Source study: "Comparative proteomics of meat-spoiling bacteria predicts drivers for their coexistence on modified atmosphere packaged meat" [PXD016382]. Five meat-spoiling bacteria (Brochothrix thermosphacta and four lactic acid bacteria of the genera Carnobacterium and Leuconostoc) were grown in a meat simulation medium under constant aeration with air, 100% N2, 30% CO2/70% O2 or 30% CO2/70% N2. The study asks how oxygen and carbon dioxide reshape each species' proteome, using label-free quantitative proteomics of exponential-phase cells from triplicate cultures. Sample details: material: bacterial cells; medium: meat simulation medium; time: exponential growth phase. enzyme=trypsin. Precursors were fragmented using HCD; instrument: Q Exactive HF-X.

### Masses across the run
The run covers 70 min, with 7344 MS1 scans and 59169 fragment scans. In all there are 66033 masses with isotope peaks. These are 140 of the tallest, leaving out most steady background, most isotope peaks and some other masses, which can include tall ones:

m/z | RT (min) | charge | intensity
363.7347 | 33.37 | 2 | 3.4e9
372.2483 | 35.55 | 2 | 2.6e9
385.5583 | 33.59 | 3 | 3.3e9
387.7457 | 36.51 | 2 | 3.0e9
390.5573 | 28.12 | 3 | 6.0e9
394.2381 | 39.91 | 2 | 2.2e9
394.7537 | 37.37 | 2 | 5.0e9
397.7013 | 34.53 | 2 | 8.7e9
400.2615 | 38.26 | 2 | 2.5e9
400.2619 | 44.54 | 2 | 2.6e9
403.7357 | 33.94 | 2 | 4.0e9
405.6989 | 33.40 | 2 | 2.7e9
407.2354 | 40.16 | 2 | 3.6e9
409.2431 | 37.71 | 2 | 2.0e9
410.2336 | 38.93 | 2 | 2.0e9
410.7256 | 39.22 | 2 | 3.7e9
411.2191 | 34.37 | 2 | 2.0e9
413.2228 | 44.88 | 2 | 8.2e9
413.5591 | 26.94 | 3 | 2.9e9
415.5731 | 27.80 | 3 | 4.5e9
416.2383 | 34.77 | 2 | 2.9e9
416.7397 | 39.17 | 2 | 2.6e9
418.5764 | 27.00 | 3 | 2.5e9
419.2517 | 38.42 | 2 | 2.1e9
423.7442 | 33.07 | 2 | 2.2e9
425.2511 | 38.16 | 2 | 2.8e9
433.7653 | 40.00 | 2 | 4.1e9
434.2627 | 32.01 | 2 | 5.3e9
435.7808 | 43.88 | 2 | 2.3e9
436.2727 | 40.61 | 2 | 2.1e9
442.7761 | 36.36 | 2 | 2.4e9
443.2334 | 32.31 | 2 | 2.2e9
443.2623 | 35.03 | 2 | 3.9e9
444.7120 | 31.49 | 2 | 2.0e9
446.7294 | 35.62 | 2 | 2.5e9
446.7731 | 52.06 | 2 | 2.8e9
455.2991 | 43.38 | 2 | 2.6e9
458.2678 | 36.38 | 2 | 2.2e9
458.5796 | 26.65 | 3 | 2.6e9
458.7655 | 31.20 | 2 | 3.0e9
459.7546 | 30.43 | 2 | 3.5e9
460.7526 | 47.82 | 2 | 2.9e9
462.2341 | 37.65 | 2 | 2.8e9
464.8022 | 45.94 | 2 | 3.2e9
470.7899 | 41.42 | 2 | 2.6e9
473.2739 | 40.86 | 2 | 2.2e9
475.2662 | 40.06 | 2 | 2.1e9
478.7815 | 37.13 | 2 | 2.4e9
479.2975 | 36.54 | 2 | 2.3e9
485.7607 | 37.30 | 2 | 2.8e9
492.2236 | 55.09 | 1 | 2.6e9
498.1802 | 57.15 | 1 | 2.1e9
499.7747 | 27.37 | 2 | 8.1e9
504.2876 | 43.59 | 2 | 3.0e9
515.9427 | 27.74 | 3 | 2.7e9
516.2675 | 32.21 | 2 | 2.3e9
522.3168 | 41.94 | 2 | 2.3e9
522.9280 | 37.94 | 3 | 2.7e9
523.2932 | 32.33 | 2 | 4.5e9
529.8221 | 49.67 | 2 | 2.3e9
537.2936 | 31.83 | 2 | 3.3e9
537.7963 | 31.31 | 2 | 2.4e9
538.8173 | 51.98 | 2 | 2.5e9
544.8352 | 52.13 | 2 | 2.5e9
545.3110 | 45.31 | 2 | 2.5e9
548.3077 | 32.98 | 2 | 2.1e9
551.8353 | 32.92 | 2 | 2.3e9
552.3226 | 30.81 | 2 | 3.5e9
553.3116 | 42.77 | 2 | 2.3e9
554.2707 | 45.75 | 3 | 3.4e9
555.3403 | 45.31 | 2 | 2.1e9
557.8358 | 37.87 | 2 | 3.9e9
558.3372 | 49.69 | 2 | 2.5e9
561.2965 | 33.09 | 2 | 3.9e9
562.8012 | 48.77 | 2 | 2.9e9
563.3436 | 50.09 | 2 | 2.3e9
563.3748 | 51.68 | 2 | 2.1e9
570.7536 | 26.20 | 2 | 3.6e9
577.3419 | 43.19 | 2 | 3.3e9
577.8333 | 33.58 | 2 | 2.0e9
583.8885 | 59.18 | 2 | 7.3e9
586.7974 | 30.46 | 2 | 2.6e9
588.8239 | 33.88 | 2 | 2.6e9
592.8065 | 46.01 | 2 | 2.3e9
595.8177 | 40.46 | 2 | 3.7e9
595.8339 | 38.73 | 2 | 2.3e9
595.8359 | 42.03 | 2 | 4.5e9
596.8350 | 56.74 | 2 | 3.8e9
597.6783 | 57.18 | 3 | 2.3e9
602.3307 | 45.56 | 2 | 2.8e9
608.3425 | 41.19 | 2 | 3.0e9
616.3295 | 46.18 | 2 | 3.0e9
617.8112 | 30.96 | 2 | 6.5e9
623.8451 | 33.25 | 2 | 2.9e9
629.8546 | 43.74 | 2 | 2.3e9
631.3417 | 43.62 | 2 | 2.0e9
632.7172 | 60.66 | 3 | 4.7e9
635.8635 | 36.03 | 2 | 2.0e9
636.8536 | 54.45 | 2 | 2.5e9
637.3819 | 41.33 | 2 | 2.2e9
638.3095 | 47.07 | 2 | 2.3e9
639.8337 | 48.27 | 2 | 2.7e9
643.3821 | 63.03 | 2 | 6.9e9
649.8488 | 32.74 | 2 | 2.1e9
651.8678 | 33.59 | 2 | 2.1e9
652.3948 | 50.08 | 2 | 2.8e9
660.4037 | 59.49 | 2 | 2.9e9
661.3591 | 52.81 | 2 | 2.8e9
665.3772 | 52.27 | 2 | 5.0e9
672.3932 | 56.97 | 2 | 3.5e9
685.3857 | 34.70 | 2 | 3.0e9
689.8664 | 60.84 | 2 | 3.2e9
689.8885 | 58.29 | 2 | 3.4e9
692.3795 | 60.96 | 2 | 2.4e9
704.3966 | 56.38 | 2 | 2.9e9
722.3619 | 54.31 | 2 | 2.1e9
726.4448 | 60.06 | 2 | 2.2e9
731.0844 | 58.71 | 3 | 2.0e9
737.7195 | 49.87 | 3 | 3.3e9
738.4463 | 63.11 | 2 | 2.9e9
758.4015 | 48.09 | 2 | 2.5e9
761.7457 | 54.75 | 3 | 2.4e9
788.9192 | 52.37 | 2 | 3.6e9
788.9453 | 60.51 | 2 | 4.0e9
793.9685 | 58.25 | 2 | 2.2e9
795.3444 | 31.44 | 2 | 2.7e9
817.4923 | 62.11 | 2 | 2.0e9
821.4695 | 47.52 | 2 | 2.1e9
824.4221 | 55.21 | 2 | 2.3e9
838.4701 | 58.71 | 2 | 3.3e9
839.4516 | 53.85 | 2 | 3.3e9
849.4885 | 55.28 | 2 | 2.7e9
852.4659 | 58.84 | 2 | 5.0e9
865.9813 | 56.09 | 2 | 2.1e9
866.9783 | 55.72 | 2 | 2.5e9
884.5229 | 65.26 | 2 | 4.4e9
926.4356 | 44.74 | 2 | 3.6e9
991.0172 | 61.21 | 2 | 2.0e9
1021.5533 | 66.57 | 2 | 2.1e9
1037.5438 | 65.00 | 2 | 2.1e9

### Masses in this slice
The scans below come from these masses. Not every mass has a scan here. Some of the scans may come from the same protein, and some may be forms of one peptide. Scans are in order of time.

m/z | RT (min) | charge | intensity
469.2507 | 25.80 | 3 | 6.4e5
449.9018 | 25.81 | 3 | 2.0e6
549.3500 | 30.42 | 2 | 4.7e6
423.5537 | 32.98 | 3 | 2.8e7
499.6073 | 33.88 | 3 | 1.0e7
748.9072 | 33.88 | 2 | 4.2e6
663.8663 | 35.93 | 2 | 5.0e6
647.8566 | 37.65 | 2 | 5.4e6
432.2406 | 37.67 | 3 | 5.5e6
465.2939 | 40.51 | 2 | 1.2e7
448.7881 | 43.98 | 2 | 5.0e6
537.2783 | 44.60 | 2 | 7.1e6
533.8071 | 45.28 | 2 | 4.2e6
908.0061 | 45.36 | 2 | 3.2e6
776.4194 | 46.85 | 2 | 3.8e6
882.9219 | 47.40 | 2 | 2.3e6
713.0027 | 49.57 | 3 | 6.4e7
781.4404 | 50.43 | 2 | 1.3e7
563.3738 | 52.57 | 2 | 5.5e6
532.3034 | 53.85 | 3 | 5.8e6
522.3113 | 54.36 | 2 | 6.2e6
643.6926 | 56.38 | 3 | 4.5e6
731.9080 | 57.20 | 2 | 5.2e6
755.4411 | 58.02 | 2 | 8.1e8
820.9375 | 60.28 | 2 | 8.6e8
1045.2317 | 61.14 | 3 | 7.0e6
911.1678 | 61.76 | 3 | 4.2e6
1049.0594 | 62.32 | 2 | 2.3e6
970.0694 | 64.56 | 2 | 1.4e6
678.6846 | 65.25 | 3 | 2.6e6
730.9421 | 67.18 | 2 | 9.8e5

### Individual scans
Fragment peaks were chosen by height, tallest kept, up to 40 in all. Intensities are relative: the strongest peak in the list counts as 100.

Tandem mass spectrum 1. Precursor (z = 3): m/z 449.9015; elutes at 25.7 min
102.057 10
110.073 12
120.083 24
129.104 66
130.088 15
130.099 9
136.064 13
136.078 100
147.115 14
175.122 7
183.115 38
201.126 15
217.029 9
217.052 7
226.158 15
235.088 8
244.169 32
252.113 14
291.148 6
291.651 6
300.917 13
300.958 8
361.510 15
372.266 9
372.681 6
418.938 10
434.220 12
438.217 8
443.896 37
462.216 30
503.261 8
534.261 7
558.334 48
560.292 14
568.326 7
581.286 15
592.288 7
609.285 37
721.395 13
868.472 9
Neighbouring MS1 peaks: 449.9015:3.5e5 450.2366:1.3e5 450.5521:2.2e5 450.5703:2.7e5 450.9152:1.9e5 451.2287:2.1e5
Fragment ions:
| m/z | ion |
|---|---|
| 147.115 | y1 +K |
| 244.169 | y2 +P |
| 372.266 | y3 +K |
| 558.334 | y5 +GE |
| 721.395 | y6 +Y |
| 868.472 | y7 +F |
| 503.261 | y8 2+ +H |
| 560.292 | y9 2+ +N |
| 129.104 | y1-H2O |
| 130.088 | y1-NH3 |
| 226.158 | y2-H2O |
| 462.216 | b4-H2O |
| 609.285 | b5-H2O |
| 592.288 | b10-H2O 2+ |
| 102.057 | a1 |
| 201.126 | a2 |
| 443.896 | parent-H2O 3+ |
| 252.113 | int(NH) |
| 110.073 | H immonium |
| 120.083 | F immonium |
| 136.078 | Y immonium |
Proposed peptide: EVNHFYGEKPK, probability 99%
Protein: Nucleotide pyrophosphohydrolase (CNY62_10600, A0A1D2L5L0)

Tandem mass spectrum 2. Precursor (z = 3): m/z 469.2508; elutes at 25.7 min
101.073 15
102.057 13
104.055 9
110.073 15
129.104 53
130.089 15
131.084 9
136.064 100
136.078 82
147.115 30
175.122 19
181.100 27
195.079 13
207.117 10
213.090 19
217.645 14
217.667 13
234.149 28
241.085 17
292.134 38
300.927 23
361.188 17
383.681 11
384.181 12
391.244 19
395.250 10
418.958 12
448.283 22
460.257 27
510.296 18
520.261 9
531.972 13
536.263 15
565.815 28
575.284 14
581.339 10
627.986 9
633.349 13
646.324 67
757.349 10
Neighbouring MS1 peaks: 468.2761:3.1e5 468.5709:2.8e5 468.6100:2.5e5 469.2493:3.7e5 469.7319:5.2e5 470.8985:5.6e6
Fragment ions:
| m/z | ion |
|---|---|
| 147.115 | y1 +K |
| 234.149 | y2 +S |
| 448.283 | y4 +TI |
| 395.250 | y7 2+ +NKV |
| 510.296 | y9 2+ +TE |
| 129.104 | y1-H2O |
| 130.089 | y1-NH3 |
| 565.815 | y10-NH3 2+ |
| 241.085 | b2-H2O |
| 102.057 | a1 |
| 101.073 | Q immonium |
Proposed peptide: EEQTENKVTISK, probability 90%
Protein: Putative Transcriptional regulator (BTBSAS_60069, A0A1D2LGL9)

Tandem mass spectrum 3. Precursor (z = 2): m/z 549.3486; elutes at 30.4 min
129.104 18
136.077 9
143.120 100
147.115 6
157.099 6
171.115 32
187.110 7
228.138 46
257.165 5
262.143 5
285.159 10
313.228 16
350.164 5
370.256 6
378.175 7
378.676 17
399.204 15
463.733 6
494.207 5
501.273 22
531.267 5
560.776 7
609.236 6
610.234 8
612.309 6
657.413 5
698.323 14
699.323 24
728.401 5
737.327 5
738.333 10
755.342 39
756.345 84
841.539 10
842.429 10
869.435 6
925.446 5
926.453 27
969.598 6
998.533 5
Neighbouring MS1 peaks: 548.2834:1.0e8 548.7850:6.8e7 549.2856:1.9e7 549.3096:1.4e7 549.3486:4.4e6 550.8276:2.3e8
Fragment ions:
| m/z | ion |
|---|---|
| 657.413 | y6 |
| 841.539 | y8 +AI |
| 969.598 | y9 +Q |
| 257.165 | b2 +KQ |
Proposed peptide: KQAILVAAQR, probability 90%
Protein: Putative transcriptional regulator, TetR family (BTBSAS_160026, A0A1D2JTL8)

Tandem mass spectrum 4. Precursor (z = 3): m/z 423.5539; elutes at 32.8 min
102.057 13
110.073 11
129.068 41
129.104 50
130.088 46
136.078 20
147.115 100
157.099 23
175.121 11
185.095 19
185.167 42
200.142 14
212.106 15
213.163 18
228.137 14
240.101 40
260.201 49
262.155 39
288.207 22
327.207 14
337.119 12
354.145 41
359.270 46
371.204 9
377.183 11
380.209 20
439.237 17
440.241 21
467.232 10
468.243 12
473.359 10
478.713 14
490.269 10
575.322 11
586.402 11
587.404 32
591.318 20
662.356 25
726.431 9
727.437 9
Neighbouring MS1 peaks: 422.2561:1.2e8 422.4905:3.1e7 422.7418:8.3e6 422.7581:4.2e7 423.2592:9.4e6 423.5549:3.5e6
Fragment ions:
| m/z | ion |
|---|---|
| 175.121 | y1 +R |
| 288.207 | y2 +I |
| 478.713 | y8 2+ |
| 213.163 | b2 +VL |
| 185.167 | a2 |
| 110.073 | H immonium |
Proposed peptide: VLVADDDHDIR picked at isotope +1, probability 35% or another sequence or form, probability 65%
Protein: DNA-binding response regulator (BTBSAS_10264, A0A1D2K8N0), if the peptide is right

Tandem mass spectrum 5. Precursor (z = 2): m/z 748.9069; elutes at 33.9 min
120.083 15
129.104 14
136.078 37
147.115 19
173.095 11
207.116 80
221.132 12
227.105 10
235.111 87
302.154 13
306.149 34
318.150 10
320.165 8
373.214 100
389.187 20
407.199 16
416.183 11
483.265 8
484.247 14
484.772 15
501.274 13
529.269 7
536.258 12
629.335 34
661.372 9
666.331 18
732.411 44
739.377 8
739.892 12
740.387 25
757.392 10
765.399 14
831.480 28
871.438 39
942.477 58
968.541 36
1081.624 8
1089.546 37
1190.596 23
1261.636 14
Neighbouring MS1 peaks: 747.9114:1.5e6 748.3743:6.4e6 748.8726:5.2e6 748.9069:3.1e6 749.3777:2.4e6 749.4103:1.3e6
Fragment ions:
| m/z | ion |
|---|---|
| 661.372 | y6 |
| 732.411 | y7 +A |
| 831.480 | y8 +V |
| 968.541 | y9 +H |
| 484.772 | y9 2+ |
| 1081.624 | y10 +L |
| 416.183 | b4 |
| 529.269 | b5 +L |
| 666.331 | b6 +H |
| 765.399 | b7 +V |
| 501.274 | a5 |
| 740.387 | parent-NH3 2+ |
Proposed peptide: ASEQLHVAQSAISR, probability 90%
Protein: LysR family transcriptional regulator (gltC, A0A1D2KXY6)

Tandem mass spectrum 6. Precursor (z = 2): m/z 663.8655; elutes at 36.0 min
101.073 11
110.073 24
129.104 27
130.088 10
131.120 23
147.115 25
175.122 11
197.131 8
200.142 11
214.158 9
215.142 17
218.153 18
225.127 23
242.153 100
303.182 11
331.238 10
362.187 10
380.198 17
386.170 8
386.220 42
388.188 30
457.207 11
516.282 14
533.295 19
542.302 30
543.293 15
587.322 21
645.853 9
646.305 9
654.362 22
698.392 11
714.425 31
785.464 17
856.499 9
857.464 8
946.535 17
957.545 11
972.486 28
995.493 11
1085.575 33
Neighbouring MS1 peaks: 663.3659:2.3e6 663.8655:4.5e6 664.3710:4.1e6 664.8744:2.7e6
Fragment ions:
| m/z | ion |
|---|---|
| 147.115 | y1 +K |
| 218.153 | y2 +A |
| 331.238 | y3 +I |
| 946.535 | y9 |
| 542.302 | y10 2+ +H |
| 380.198 | b3 +EIH |
| 995.493 | b9 |
| 129.104 | y1-H2O |
| 130.088 | y1-NH3 |
| 200.142 | y2-H2O |
| 533.295 | y10-H2O 2+ |
| 225.127 | b2-H2O |
| 362.187 | b3-H2O |
| 215.142 | a2 |
| 654.362 | parent-H2O 2+ |
| 388.188 | int(TQAS) |
| 101.073 | Q immonium |
| 110.073 | H immonium |
Proposed peptide: EIHTQASLDIAK picked at isotope +1, probability 90%
Protein: ABC transporter ATP-binding protein (fhuC, A0A1D2LKN1)

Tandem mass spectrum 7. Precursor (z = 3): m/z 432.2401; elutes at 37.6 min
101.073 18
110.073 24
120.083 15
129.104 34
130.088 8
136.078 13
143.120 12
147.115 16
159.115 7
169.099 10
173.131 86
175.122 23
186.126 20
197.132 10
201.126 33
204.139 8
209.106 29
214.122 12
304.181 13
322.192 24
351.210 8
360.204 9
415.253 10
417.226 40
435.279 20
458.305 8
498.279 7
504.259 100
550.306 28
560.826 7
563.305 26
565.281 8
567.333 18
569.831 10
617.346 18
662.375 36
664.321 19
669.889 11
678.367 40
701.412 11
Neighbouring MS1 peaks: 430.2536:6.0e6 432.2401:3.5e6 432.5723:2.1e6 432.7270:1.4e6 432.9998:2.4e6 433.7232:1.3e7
Fragment ions:
| m/z | ion |
|---|---|
| 175.122 | y1 +R |
| 360.204 | y3 +GQ |
| 417.226 | y4 +G |
| 504.259 | y5 +S |
| 617.346 | y6 +L |
| 209.106 | b2 +HA |
| 322.192 | b3 +L |
| 435.279 | b4 +I |
| 550.306 | b5 +D |
| 678.367 | b6 +Q |
| 304.181 | b3-H2O |
| 173.131 | int(LS-CO) |
| 201.126 | int(LS) |
| 101.073 | Q immonium |
| 110.073 | H immonium |
Proposed peptide: HALIDQLSGGQR, probability 99%
Protein: ABC transporter ATP-binding protein (fhuC, A0A1D2LKN1)

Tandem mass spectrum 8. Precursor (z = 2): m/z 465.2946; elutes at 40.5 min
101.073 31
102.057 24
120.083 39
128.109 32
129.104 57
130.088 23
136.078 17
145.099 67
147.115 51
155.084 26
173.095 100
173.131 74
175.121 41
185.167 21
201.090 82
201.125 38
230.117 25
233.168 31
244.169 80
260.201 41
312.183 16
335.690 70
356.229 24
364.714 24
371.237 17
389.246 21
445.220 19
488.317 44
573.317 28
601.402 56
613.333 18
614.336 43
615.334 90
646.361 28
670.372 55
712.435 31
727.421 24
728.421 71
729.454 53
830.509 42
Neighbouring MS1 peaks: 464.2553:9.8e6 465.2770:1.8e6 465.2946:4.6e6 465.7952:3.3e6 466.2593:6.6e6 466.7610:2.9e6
Fragment ions:
| m/z | ion |
|---|---|
| 147.115 | y1 +K |
| 260.201 | y2 +L |
| 389.246 | y3 +E |
| 488.317 | y4 +V |
| 601.402 | y5 +I |
| 729.454 | y6 +Q |
| 830.509 | y7 +T |
| 201.125 | b2 +VT |
| 129.104 | y1-H2O |
| 130.088 | y1-NH3 |
| 371.237 | y3-H2O |
| 712.435 | y6-NH3 |
| 356.229 | y6-H2O 2+ |
| 173.131 | a2 |
| 101.073 | Q immonium |
| 102.057 | E immonium |
Proposed peptide: VTQIVELK, probability 99%
Protein: ABC transporter ATP-binding protein (fhuC, A0A1D2LKN1)

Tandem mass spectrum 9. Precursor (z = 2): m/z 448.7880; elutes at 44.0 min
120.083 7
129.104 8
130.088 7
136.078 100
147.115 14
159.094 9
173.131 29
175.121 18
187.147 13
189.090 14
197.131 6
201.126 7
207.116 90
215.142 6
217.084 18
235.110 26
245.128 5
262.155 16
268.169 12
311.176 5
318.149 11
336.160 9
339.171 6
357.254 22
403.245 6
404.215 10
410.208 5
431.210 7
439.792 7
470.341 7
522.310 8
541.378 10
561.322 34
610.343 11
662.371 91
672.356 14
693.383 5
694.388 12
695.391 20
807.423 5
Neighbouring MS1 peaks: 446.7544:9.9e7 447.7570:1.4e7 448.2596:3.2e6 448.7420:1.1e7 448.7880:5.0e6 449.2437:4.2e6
Fragment ions:
| m/z | ion |
|---|---|
| 147.115 | y1 +K |
| 357.254 | y3 +PL |
| 470.341 | y4 +L |
| 541.378 | y5 +A |
| 130.088 | y1-NH3 |
| 339.171 | b3-NH3 |
| 410.208 | b4-NH3 |
| 522.310 | b5-H2O |
Proposed peptide: QNIALPLK, probability 90%
Protein: Metal ABC transporter ATP-binding protein (CNY62_08075, A0A1D2LXK7)

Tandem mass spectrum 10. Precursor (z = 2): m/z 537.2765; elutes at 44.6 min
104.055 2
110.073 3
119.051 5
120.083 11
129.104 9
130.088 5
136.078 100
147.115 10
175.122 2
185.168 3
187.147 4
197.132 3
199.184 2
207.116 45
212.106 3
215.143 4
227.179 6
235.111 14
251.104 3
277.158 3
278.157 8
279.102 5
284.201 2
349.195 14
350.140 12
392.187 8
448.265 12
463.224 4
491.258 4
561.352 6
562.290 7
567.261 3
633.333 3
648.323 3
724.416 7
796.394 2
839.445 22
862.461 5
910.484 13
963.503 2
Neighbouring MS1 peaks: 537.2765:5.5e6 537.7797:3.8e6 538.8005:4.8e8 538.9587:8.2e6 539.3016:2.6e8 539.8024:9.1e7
Fragment ions:
| m/z | ion |
|---|---|
| 147.115 | y1 +K |
| 278.157 | y2 +M |
| 349.195 | y3 +A |
| 448.265 | y4 +V |
| 561.352 | y5 +I |
| 724.416 | y6 +Y |
| 839.445 | y7 +D |
| 910.484 | y8 +A |
| 235.111 | b2 +YA |
| 350.140 | b3 +D |
| 796.394 | b7 |
| 129.104 | y1-H2O |
| 130.088 | y1-NH3 |
| 207.116 | a2 |
| 251.104 | int(DY-CO) |
| 277.158 | int(YI) |
| 279.102 | int(DY) |
| 284.201 | int(IVA) |
| 392.187 | int(DYI) |
| 463.224 | int(ADYI) |
| 491.258 | int(DYIV) |
| 104.055 | M immonium |
| 136.078 | Y immonium |
Proposed peptide: YADYIVAMK, probability 99%
Protein: ABC transporter ATP-binding protein (fhuC, A0A1D2LKN1)

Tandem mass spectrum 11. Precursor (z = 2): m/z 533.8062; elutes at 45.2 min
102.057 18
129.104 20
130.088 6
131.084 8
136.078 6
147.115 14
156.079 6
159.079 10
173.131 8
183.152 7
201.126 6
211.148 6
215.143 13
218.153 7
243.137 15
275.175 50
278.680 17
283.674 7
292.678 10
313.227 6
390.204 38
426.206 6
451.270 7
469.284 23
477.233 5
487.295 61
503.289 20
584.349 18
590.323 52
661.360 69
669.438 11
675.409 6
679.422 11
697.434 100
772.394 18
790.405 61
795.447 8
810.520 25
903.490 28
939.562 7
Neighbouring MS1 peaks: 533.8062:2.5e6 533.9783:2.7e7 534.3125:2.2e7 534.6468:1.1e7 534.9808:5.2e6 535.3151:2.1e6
Fragment ions:
| m/z | ion |
|---|---|
| 156.079 | y1 +H |
| 795.447 | y7 |
| 159.079 | b2 +SA |
| 131.084 | a2 |
Proposed peptide: SALGQEILVH, probability 35% or another sequence or form, probability 65%
Protein: PTS glucose transporter subunit IIA (ypqE, A0A1D2KY84), if the peptide is right

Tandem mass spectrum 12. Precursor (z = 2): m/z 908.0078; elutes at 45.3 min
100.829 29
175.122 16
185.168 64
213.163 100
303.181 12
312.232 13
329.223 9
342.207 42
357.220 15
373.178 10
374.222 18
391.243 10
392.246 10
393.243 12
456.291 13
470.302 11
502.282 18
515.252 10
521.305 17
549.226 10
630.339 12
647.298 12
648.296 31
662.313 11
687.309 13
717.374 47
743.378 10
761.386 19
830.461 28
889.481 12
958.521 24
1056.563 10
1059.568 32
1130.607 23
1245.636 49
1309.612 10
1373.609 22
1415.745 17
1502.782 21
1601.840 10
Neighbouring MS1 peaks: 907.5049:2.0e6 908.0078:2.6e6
Fragment ions:
| m/z | ion |
|---|---|
| 175.122 | y1 +R |
| 303.181 | y2 +Q |
| 374.222 | y3 +A |
| 502.282 | y4 +Q |
| 630.339 | y5 +Q |
| 717.374 | y6 +S |
| 830.461 | y7 +L |
| 958.521 | y8 +Q |
| 1059.568 | y9 +T |
| 1130.607 | y10 +A |
| 1245.636 | y11 +D |
| 1415.745 | y13 +GI |
| 1502.782 | y14 +S |
| 1601.840 | y15 +V |
| 213.163 | b2 +VI |
| 312.232 | b3 +V |
| 456.291 | b5 +SG |
| 743.378 | y14-NH3 2+ |
| 185.168 | a2 |
| 357.220 | int(IVSG) |
| 373.178 | int(SGID) |
Proposed peptide: VIVSGIDATQLSQQAQR picked at isotope +1, probability 99%
Protein: Metal ABC transporter ATP-binding protein (CNY62_08075, A0A1D2LXK7)

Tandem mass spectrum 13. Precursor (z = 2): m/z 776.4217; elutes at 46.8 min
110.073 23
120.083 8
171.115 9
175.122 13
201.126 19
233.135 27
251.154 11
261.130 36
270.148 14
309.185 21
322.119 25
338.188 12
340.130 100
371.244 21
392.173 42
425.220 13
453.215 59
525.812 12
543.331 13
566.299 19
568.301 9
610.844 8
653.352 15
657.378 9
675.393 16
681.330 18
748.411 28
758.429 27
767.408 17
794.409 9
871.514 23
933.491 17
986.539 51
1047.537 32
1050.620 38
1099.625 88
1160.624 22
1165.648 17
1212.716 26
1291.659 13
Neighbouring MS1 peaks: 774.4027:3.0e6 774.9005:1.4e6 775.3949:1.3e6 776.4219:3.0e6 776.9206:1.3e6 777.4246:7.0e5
Fragment ions:
| m/z | ion |
|---|---|
| 175.122 | y1 +R |
| 543.331 | y5 |
| 657.378 | y6 +N |
| 758.429 | y7 +T |
| 871.514 | y8 +I |
| 986.539 | y9 +D |
| 1099.625 | y10 +I |
| 1212.716 | y11 +I |
| 675.393 | y12 2+ +H |
| 340.130 | b3 +DSH |
| 453.215 | b4 +I |
| 566.299 | b5 +I |
| 681.330 | b6 +D |
| 794.409 | b7 +I |
| 322.119 | b3-H2O |
| 425.220 | a4 |
| 767.408 | parent-H2O 2+ |
| 201.126 | int(LS) |
| 251.154 | int(HI) |
| 338.188 | int(SHI) |
| 110.073 | H immonium |
Proposed peptide: DSHIIDITNPALSR, probability 99%
Protein: LysR family transcriptional regulator (gltC, A0A1D2KXY6)

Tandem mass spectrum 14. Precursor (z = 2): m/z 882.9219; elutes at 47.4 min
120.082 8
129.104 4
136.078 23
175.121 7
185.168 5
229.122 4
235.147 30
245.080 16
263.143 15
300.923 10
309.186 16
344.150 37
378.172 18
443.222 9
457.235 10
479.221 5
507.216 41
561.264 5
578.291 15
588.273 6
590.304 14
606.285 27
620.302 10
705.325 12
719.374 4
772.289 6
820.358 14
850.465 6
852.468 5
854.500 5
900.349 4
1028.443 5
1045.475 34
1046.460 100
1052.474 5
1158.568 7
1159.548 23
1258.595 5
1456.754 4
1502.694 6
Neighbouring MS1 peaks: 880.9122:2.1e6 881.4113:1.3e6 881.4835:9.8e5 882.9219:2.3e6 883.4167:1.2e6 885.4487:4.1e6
Fragment ions:
| m/z | ion |
|---|---|
| 590.304 | y4 |
| 705.325 | y5 +D |
| 820.358 | y6 +N(+0.98) |
| 1046.460 | y8 +PE |
| 1159.548 | y9 +I |
| 1502.694 | y12 +DEV |
| 263.143 | b2 +YV |
| 378.172 | b3 +D |
| 507.216 | b4 +E |
| 606.285 | b5 +V |
| 719.374 | b6 +I |
| 129.104 | y1-H2O |
| 1028.443 | y8-H2O |
| 588.273 | b5-H2O |
| 235.147 | a2 |
| 479.221 | a4 |
| 578.291 | a5 |
| 229.122 | int(EV) |
| 245.080 | int(DE) |
| 344.150 | int(VDE) |
| 443.222 | int(VDEV) |
| 457.235 | int(DEVI) |
| 772.289 | int(PEN(+0.98)DWE) |
| 136.078 | Y immonium |
Proposed peptide: YVDEVIPEN(+0.98)DWEQK, probability 90%
Protein: Glycerol-3-phosphate cytidylyltransferase (tagD, A0A1D2L505)

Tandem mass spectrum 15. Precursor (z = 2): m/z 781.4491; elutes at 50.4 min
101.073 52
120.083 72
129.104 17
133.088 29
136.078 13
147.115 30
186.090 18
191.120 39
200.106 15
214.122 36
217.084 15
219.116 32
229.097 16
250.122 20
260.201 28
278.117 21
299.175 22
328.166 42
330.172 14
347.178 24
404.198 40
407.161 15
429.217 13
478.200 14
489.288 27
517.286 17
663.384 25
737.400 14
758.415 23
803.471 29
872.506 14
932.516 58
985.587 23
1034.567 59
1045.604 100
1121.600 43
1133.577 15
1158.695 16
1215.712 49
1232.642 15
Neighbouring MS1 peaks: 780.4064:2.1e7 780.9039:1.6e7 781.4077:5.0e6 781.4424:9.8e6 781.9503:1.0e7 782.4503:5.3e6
Fragment ions:
| m/z | ion |
|---|---|
| 147.115 | y1 +K |
| 260.201 | y2 +L |
| 803.471 | y7 |
| 932.516 | y8 +E |
| 1045.604 | y9 +I |
| 1158.695 | y10 +I |
| 1215.712 | y11 +G |
| 219.116 | b2 +FA |
| 347.178 | b3 +Q |
| 404.198 | b4 +G |
| 517.286 | b5 +I |
| 129.104 | y1-H2O |
| 663.384 | y12-H2O 2+ |
| 191.120 | a2 |
| 489.288 | a5 |
| 186.090 | int(QG) |
| 200.106 | int(AQ) |
| 229.097 | int(NN) |
| 299.175 | int(QGI) |
| 101.073 | Q immonium |
| 120.083 | F immonium |
Proposed peptide: FAQGIIENNTTLLK, probability 90%
Protein: phosphomevalonate kinase (PmvaK, A0A1D2KFS0)

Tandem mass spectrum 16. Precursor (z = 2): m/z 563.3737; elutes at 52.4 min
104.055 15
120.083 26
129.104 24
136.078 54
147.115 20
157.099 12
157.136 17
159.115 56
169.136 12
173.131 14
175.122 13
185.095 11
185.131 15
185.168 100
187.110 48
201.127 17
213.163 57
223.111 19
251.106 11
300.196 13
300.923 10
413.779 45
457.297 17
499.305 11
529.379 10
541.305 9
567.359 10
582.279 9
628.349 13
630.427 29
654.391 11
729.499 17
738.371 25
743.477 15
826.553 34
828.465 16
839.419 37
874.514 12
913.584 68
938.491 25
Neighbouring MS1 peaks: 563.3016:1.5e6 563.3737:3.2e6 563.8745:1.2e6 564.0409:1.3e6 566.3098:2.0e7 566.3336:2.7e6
Fragment ions:
| m/z | ion |
|---|---|
| 147.115 | y1 +K |
| 529.379 | y5 |
| 630.427 | y6 +T |
| 729.499 | y7 +V |
| 826.553 | y8 +P |
| 413.779 | y8 2+ |
| 913.584 | y9 +S |
| 457.297 | y9 2+ |
| 213.163 | b2 +IV |
| 300.196 | b3 +S |
| 654.391 | b7 |
| 129.104 | y1-H2O |
| 185.168 | a2 |
| 157.099 | int(GV) |
| 159.115 | int(VS-CO) |
| 173.131 | int(VT-CO) |
| 185.095 | int(SP) |
| 187.110 | int(VS) |
| 201.127 | int(VT) |
| 567.359 | int(PVTGVL) |
Proposed peptide: IVSPVTGVLIK, probability 99%
Protein: PTS glucose transporter subunit IIA (ypqE, A0A1D2KY84)

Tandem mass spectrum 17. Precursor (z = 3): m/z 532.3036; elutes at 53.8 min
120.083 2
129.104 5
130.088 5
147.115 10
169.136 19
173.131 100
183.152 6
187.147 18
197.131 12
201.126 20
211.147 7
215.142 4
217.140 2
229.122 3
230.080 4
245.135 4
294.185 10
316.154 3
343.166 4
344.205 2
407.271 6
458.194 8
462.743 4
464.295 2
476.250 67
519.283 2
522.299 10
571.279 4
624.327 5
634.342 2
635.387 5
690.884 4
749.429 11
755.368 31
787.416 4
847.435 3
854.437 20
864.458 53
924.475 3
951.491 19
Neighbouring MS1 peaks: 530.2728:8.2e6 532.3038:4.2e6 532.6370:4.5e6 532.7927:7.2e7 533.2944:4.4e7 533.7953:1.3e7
Fragment ions:
| m/z | ion |
|---|---|
| 787.416 | y7 |
| 924.475 | y8 +H |
| 462.743 | y8 2+ |
| 519.283 | y9 2+ +L |
| 634.342 | y11 2+ +MV |
| 690.884 | y12 2+ +I |
| 215.142 | b2 +TI |
| 197.131 | b2-H2O |
| 187.147 | a2 |
Proposed peptide: TIIMVLHDLNQAAR, probability 90%
Protein: ABC transporter ATP-binding protein (fhuC, A0A1D2LKN1)

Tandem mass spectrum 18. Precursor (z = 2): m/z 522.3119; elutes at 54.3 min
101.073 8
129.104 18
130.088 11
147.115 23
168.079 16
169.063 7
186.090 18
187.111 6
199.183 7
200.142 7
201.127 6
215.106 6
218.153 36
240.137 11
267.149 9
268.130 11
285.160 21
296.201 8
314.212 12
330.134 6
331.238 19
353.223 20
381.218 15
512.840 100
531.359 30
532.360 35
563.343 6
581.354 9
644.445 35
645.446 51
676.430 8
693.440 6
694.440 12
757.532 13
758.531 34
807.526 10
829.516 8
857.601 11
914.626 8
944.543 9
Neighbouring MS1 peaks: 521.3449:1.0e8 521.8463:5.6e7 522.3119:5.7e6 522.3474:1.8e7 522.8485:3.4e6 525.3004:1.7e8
Fragment ions:
| m/z | ion |
|---|---|
| 147.115 | y1 +K |
| 829.516 | y7 |
| 944.543 | y8 +D |
| 215.106 | b2 +VD |
| 330.134 | b3 +D |
| 129.104 | y1-H2O |
| 130.088 | y1-NH3 |
| 187.111 | a2 |
Proposed peptide: VDDVLEIIK, probability 90%
Protein: Signal transduction receptor, cyclic di-AMP binding (darA, A0A1D2KF89)
Apparently also in the isolation window: QGVILSIIAK (2+), giving b2 186.090, y2 218.153, b3 285.160, y3 331.238, y5 531.359, y6 644.445, y7 757.532

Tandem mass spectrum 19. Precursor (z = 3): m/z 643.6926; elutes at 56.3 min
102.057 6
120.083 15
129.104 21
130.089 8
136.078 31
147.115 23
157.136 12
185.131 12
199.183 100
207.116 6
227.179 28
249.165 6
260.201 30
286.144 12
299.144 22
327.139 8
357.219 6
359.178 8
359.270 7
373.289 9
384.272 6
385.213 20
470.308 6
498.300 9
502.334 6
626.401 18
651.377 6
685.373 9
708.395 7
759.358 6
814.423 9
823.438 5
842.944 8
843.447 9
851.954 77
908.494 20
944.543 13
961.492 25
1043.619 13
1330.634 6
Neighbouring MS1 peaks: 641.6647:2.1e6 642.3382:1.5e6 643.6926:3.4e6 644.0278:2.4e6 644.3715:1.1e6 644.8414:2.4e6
Fragment ions:
| m/z | ion |
|---|---|
| 147.115 | y1 +K |
| 260.201 | y2 +I |
| 373.289 | y3 +I |
| 502.334 | y4 +E |
| 944.543 | y8 |
| 1043.619 | y9 +V |
| 708.395 | y12 2+ +DEK |
| 823.438 | y14 2+ +TE |
| 851.954 | y15 2+ +G |
| 908.494 | y16 2+ +I |
| 227.179 | b2 +II |
| 129.104 | y1-H2O |
| 130.089 | y1-NH3 |
| 842.944 | y15-H2O 2+ |
| 843.447 | y15-NH3 2+ |
| 199.183 | a2 |
| 357.219 | int(EKV) |
| 102.057 | E immonium |
Proposed peptide: IIGTEDEKVDDVLEIIK, probability 99%
Protein: Signal transduction receptor, cyclic di-AMP binding (darA, A0A1D2KF89)

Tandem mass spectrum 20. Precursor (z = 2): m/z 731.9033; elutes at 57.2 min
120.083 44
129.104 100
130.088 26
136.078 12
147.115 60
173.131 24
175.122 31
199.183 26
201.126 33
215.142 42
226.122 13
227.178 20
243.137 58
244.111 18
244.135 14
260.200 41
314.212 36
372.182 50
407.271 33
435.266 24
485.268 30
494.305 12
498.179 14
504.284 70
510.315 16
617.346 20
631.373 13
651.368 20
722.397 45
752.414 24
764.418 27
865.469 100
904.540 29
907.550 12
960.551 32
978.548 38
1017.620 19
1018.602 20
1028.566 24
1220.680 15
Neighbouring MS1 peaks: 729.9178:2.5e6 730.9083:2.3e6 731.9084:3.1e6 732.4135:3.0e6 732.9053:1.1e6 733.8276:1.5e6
Fragment ions:
| m/z | ion |
|---|---|
| 175.122 | y1 +R |
| 617.346 | y5 |
| 764.418 | y6 +F |
| 865.469 | y7 +T |
| 978.548 | y8 +I |
| 1220.680 | y10 +EL |
| 243.137 | b2 +LE |
| 372.182 | b3 +E |
| 485.268 | b4 +L |
| 215.142 | a2 |
| 120.083 | F immonium |
Proposed peptide: LEELITFINQSR, probability 90%
Protein: Glycerophosphoryl diester phosphodiesterase (CNY62_07240, A0A1D2LG44)

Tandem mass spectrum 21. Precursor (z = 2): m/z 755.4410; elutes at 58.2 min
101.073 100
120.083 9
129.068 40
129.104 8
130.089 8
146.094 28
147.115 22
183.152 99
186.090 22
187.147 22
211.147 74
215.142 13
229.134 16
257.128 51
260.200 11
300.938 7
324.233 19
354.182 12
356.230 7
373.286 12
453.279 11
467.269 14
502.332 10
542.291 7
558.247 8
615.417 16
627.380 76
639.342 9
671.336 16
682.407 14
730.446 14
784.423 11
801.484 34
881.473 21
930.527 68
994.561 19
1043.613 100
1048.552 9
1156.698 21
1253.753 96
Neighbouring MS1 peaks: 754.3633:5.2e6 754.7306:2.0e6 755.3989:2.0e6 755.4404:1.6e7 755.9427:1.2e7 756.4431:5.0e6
Fragment ions:
| m/z | ion |
|---|---|
| 147.115 | y1 +K |
| 260.200 | y2 +I |
| 373.286 | y3 +L |
| 502.332 | y4 +E |
| 615.417 | y5 +L |
| 730.446 | y6 +D |
| 801.484 | y7 +A |
| 930.527 | y8 +E |
| 1043.613 | y9 +I |
| 1156.698 | y10 +I |
| 1253.753 | y11 +P |
| 627.380 | y11 2+ |
| 129.068 | b2 +AG |
| 257.128 | b3 +Q |
| 354.182 | b4 +P |
| 467.269 | b5 +I |
| 129.104 | y1-H2O |
| 130.089 | y1-NH3 |
| 682.407 | y12-H2O 2+ |
| 101.073 | a2 |
| 229.134 | a3 |
| 183.152 | int(PI-CO) |
| 186.090 | int(GQ) |
| 211.147 | int(PI) |
| 324.233 | int(PII) |
| 453.279 | int(PIIE) |
| 639.342 | int(PIIEAD) |
Proposed peptide: AGQPIIEADLELIK, probability 99%
Protein: PTS glucose transporter subunit IIA (ypqE, A0A1D2KY84)

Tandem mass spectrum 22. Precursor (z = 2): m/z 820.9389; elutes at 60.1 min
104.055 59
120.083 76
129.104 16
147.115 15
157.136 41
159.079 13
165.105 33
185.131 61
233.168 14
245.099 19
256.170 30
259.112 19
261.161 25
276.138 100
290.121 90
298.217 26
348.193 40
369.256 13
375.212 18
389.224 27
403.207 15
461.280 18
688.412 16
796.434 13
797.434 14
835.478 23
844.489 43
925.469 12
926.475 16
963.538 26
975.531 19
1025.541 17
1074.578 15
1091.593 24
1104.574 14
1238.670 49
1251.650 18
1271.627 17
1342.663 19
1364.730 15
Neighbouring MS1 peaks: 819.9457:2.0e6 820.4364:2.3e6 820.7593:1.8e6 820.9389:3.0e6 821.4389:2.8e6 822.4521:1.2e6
Fragment ions:
| m/z | ion |
|---|---|
| 147.115 | y1 +K |
| 261.161 | y2 +N |
| 348.193 | y3 +S |
| 461.280 | y4 +L |
| 688.412 | y6 +NL |
| 835.478 | y7 +F |
| 963.538 | y8 +Q |
| 1091.593 | y9 +Q |
| 1238.670 | y10 +F |
| 159.079 | b2 +TG |
| 290.121 | b3 +M |
| 403.207 | b4 +I |
| 129.104 | y1-H2O |
| 1074.578 | y9-NH3 |
| 375.212 | a4 |
| 104.055 | M immonium |
| 120.083 | F immonium |
Proposed peptide: TGMIFQQFNLLSNK, probability 99%
Protein: Metal ABC transporter ATP-binding protein (CNY62_08075, A0A1D2LXK7)
Apparently also in the isolation window: FQLFEMPSETVLAK (2+), giving b2 276.138, b3 389.224, y8 844.489, y9 975.531, y10 1104.574, y11 1251.650, y12 1364.730

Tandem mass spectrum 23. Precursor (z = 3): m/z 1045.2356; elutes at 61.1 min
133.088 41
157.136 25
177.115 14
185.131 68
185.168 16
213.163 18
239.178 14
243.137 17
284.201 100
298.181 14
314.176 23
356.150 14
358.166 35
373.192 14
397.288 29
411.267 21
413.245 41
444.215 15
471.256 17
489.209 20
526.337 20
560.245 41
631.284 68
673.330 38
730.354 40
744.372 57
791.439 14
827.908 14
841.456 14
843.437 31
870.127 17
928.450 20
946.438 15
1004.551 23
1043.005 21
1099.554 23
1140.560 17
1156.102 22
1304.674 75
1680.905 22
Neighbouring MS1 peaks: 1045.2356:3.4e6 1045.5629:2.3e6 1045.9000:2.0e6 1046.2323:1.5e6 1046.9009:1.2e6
Fragment ions:
| m/z | ion |
|---|---|
| 1680.905 | y15 |
| 1043.005 | y18 2+ +C(+57.02)DE |
| 1099.554 | y19 2+ +L |
| 1156.102 | y20 2+ +L |
| 1304.674 | y23 2+ +PTV |
| 185.131 | b2 +AL |
| 284.201 | b3 +V |
| 397.288 | b4 +I |
| 526.337 | b5 +E |
| 157.136 | a2 |
| 298.181 | int(PTV) |
| 358.166 | int(LDE) |
| 411.267 | int(PTVL) |
Proposed peptide: ALVIEPTVLLC(+57.02)DEPTSALDEQHTVEILK, probability 90%
Protein: Metal ABC transporter ATP-binding protein (CNY62_08075, A0A1D2LXK7)

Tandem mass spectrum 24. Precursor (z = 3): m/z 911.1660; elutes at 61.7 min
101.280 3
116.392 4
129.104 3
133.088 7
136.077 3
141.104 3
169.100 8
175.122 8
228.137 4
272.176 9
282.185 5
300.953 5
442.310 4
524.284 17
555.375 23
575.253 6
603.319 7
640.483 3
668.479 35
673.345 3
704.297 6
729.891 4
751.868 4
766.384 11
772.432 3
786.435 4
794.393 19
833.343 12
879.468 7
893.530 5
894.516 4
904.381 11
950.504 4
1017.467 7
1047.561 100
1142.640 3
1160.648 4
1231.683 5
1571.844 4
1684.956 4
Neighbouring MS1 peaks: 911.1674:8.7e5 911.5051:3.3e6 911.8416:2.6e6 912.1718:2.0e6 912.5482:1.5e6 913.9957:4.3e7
Fragment ions:
| m/z | ion |
|---|---|
| 175.122 | y1 +R |
| 603.319 | y5 |
| 766.384 | y6 +Y |
| 879.468 | y7 +L |
| 950.504 | y8 +A |
| 1047.561 | y9 +P |
| 524.284 | y9 2+ |
| 1160.648 | y10 +I |
| 1231.683 | y11 +A |
| 442.310 | b4 |
| 668.479 | b6 +LI |
| 1571.844 | b14 |
| 786.435 | b14 2+ |
| 1142.640 | y10-H2O |
| 640.483 | a6 |
| 141.104 | int(PA-CO) |
| 169.100 | int(PA) |
| 282.185 | int(IPA) |
| 575.253 | int(PAYNE) |
| 704.297 | int(PAYNEE) |
| 136.077 | Y immonium |
Proposed peptide: KVTILIPAYNEEEAIPALYAELDR, probability 90%
Protein: Glycosyltransferase (BTBSAS_20197, A0A1D2KT39)

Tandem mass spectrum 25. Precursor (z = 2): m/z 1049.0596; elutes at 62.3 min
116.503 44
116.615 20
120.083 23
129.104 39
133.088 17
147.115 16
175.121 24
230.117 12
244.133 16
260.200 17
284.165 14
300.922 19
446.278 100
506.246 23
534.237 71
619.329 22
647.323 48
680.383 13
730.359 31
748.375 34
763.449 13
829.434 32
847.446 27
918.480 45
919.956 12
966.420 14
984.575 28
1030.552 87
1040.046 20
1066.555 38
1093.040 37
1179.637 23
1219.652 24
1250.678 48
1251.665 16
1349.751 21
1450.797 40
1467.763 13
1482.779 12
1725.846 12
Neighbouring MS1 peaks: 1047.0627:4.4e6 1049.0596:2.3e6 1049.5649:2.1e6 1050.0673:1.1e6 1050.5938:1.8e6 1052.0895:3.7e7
Fragment ions:
| m/z | ion |
|---|---|
| 147.115 | y1 +K |
| 260.200 | y2 +I |
| 763.449 | y6 |
| 1066.555 | y9 +STD |
| 1179.637 | y10 +I |
| 1250.678 | y11 +A |
| 1349.751 | y12 +V |
| 1450.797 | y13 +T |
| 534.237 | b5 |
| 647.323 | b6 +L |
| 748.375 | b7 +T |
| 847.446 | b8 +V |
| 918.480 | b9 +A |
| 1219.652 | b12 +IST |
| 129.104 | y1-H2O |
| 730.359 | b7-H2O |
| 829.434 | b8-H2O |
| 506.246 | a5 |
| 619.329 | a6 |
| 1040.046 | parent-H2O 2+ |
| 120.083 | F immonium |
Proposed peptide: (-17.03)-QLGDHLTVAISTDEFNLIK, probability 99%
Protein: Glycerol-3-phosphate cytidylyltransferase (tagD, A0A1D2L505)

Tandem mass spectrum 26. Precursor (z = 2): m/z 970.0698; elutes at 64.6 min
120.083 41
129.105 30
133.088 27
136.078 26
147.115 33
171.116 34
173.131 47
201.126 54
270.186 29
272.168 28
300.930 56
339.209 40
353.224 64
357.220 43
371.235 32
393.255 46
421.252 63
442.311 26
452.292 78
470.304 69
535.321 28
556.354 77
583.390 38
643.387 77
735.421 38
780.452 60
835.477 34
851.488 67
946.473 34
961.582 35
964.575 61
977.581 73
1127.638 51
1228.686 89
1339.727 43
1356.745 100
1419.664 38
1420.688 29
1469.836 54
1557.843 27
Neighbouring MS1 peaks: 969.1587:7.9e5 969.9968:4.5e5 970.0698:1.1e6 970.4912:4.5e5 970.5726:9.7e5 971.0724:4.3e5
Fragment ions:
| m/z | ion |
|---|---|
| 147.115 | y1 +K |
| 556.354 | y5 |
| 643.387 | y6 +S |
| 780.452 | y7 +H |
| 851.488 | y8 +A |
| 964.575 | y9 +L |
| 1127.638 | y10 +Y |
| 1228.686 | y11 +T |
| 1356.745 | y12 +Q |
| 1469.836 | y13 +I |
| 735.421 | y13 2+ |
| 835.477 | y15 2+ +SL |
| 171.116 | b2 +GL |
| 270.186 | b3 +V |
| 357.220 | b4 +S |
| 470.304 | b5 +L |
| 583.390 | b6 +I |
| 129.105 | y1-H2O |
| 1339.727 | y12-NH3 |
| 339.209 | b4-H2O |
| 452.292 | b5-H2O |
| 442.311 | a5 |
| 173.131 | int(SL-CO) |
| 201.126 | int(SL) |
| 136.078 | Y immonium |
Proposed peptide: GLVSLIQTYLAHSPQALK, probability 99%
Protein: phosphomevalonate kinase (PmvaK, A0A1D2KFS0)

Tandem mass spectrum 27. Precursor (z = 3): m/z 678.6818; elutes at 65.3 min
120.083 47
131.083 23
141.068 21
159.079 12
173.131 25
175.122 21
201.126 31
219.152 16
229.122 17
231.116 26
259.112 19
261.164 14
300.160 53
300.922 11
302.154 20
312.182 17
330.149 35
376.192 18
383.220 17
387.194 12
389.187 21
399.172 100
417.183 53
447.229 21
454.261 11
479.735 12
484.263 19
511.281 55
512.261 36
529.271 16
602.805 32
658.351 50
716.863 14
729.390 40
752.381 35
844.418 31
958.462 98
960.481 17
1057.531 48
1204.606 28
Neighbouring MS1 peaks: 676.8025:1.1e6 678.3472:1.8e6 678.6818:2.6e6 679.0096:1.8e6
Fragment ions:
| m/z | ion |
|---|---|
| 729.390 | y6 |
| 844.418 | y7 +D |
| 120.083 | F immonium |
Proposed peptide: SMRTIQQEVDDHIGQFK picked at isotope +2, probability 50% or another sequence or form, probability 50%
Protein: Nucleotide pyrophosphohydrolase (CNY62_10600, A0A1D2L5L0), if the peptide is right

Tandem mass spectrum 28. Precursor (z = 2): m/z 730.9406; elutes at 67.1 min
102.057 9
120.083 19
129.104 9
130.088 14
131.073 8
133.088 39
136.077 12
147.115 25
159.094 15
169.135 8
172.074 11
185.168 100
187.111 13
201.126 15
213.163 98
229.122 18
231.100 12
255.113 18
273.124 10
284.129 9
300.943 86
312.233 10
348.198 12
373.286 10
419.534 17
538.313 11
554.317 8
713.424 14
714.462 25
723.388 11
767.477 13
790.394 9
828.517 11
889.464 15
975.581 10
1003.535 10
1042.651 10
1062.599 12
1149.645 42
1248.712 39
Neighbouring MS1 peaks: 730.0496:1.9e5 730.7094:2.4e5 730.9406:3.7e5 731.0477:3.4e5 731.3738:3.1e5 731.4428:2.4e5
Fragment ions:
| m/z | ion |
|---|---|
| 147.115 | y1 +K |
| 373.286 | y3 +LL |
| 714.462 | y6 +PLM |
| 828.517 | y7 +N |
| 975.581 | y8 +F |
| 1062.599 | y9 +S |
| 1149.645 | y10 +S |
| 1248.712 | y11 +V |
| 213.163 | b2 +VI |
| 312.233 | b3 +V |
| 129.104 | y1-H2O |
| 130.088 | y1-NH3 |
| 185.168 | a2 |
| 187.111 | int(VS) |
| 120.083 | F immonium |
Proposed peptide: VIVSSFNPLMLLK, probability 99%
Protein: Glycerophosphoryl diester phosphodiesterase (CNY62_07240, A0A1D2LG44)

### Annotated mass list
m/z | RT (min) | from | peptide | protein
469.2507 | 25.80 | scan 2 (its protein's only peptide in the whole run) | EEQTENKVTISK | Putative Transcriptional regulator (A0A1D2LGL9) (rests on one peptide)
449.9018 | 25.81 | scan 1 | EVNHFYGEKPK | Nucleotide pyrophosphohydrolase (A0A1D2L5L0)
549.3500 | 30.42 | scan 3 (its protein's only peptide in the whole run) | KQAILVAAQR | Putative transcriptional regulator, TetR family (A0A1D2JTL8) (rests on one peptide)
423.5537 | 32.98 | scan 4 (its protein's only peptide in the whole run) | VLVADDDHDIR picked at isotope +1 (only a guess) | DNA-binding response regulator (A0A1D2K8N0), if the peptide is right (rests on one peptide)
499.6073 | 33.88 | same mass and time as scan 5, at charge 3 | ASEQLHVAQSAISR | gltC
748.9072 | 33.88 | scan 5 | ASEQLHVAQSAISR | gltC
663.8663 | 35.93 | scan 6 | EIHTQASLDIAK picked at isotope +1 | fhuC
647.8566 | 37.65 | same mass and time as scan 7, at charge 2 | HALIDQLSGGQR | fhuC
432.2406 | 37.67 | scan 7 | HALIDQLSGGQR | fhuC
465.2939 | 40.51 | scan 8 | VTQIVELK | fhuC
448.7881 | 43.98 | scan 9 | QNIALPLK | Metal ABC transporter ATP-binding protein (A0A1D2LXK7)
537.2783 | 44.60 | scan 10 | YADYIVAMK | fhuC
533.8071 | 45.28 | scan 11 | SALGQEILVH (only a guess) | ypqE, if the peptide is right
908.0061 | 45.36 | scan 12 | VIVSGIDATQLSQQAQR picked at isotope +1 | Metal ABC transporter ATP-binding protein (A0A1D2LXK7)
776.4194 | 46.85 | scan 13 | DSHIIDITNPALSR | gltC
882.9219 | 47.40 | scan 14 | YVDEVIPEN(+0.98)DWEQK | tagD
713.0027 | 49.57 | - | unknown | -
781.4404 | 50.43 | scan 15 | FAQGIIENNTTLLK | PmvaK
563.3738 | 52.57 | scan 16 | IVSPVTGVLIK | ypqE
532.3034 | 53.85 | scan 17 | TIIMVLHDLNQAAR | fhuC
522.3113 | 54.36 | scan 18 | VDDVLEIIK | darA
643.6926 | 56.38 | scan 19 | IIGTEDEKVDDVLEIIK | darA
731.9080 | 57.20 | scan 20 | LEELITFINQSR | Glycerophosphoryl diester phosphodiesterase (A0A1D2LG44)
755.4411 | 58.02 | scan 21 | AGQPIIEADLELIK | ypqE
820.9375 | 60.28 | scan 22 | TGMIFQQFNLLSNK | Metal ABC transporter ATP-binding protein (A0A1D2LXK7)
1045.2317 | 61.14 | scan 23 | ALVIEPTVLLC(+57.02)DEPTSALDEQHTVEILK | Metal ABC transporter ATP-binding protein (A0A1D2LXK7)
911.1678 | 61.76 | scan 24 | KVTILIPAYNEEEAIPALYAELDR | Glycosyltransferase (A0A1D2KT39)
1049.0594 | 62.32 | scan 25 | (-17.03)-QLGDHLTVAISTDEFNLIK | tagD
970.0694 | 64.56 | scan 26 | GLVSLIQTYLAHSPQALK | PmvaK
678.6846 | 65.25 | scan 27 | SMRTIQQEVDDHIGQFK picked at isotope +2 (uncertain) | Nucleotide pyrophosphohydrolase (A0A1D2L5L0), if the peptide is right
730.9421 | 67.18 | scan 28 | VIVSSFNPLMLLK | Glycerophosphoryl diester phosphodiesterase (A0A1D2LG44)

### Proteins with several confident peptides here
- Scans 5 and 13: 2 peptides of LysR family transcriptional regulator (gltC, A0A1D2KXY6). These scans cover residues 21-34 and 253-266 of its 301 residues.
- Scans 6, 7, 8, 10 and 17: 5 peptides of ABC transporter ATP-binding protein (fhuC, A0A1D2LKN1). These scans cover residues 66-77, 125-144 and 191-213 of its 265 residues.
- Scans 9, 12, 22 and 23: 4 peptides of Metal ABC transporter ATP-binding protein (CNY62_08075, A0A1D2LXK7). These scans cover residues 62-78, 84-97, 101-108 and 151-178 of its 244 residues.
- Scans 14 and 25: 2 peptides of Glycerol-3-phosphate cytidylyltransferase (tagD, A0A1D2L505). These scans cover residues 26-44 and 64-77 of its 128 residues.
- Scans 15 and 26: 2 peptides of phosphomevalonate kinase (PmvaK, A0A1D2KFS0). These scans cover residues 225-242 and 255-268 of its 358 residues.
- Scans 16 and 21: 2 peptides of PTS glucose transporter subunit IIA (ypqE, A0A1D2KY84). These scans cover residues 17-27 and 111-124 of its 167 residues. Scan 11 may belong here too.
- Scans 18 and 19: 2 peptides of Signal transduction receptor, cyclic di-AMP binding (darA, A0A1D2KF89). These scans cover residues 45-61 of its 109 residues.
- Scans 20 and 28: 2 peptides of Glycerophosphoryl diester phosphodiesterase (CNY62_07240, A0A1D2LG44). These scans cover residues 92-103 and 142-154 of its 252 residues.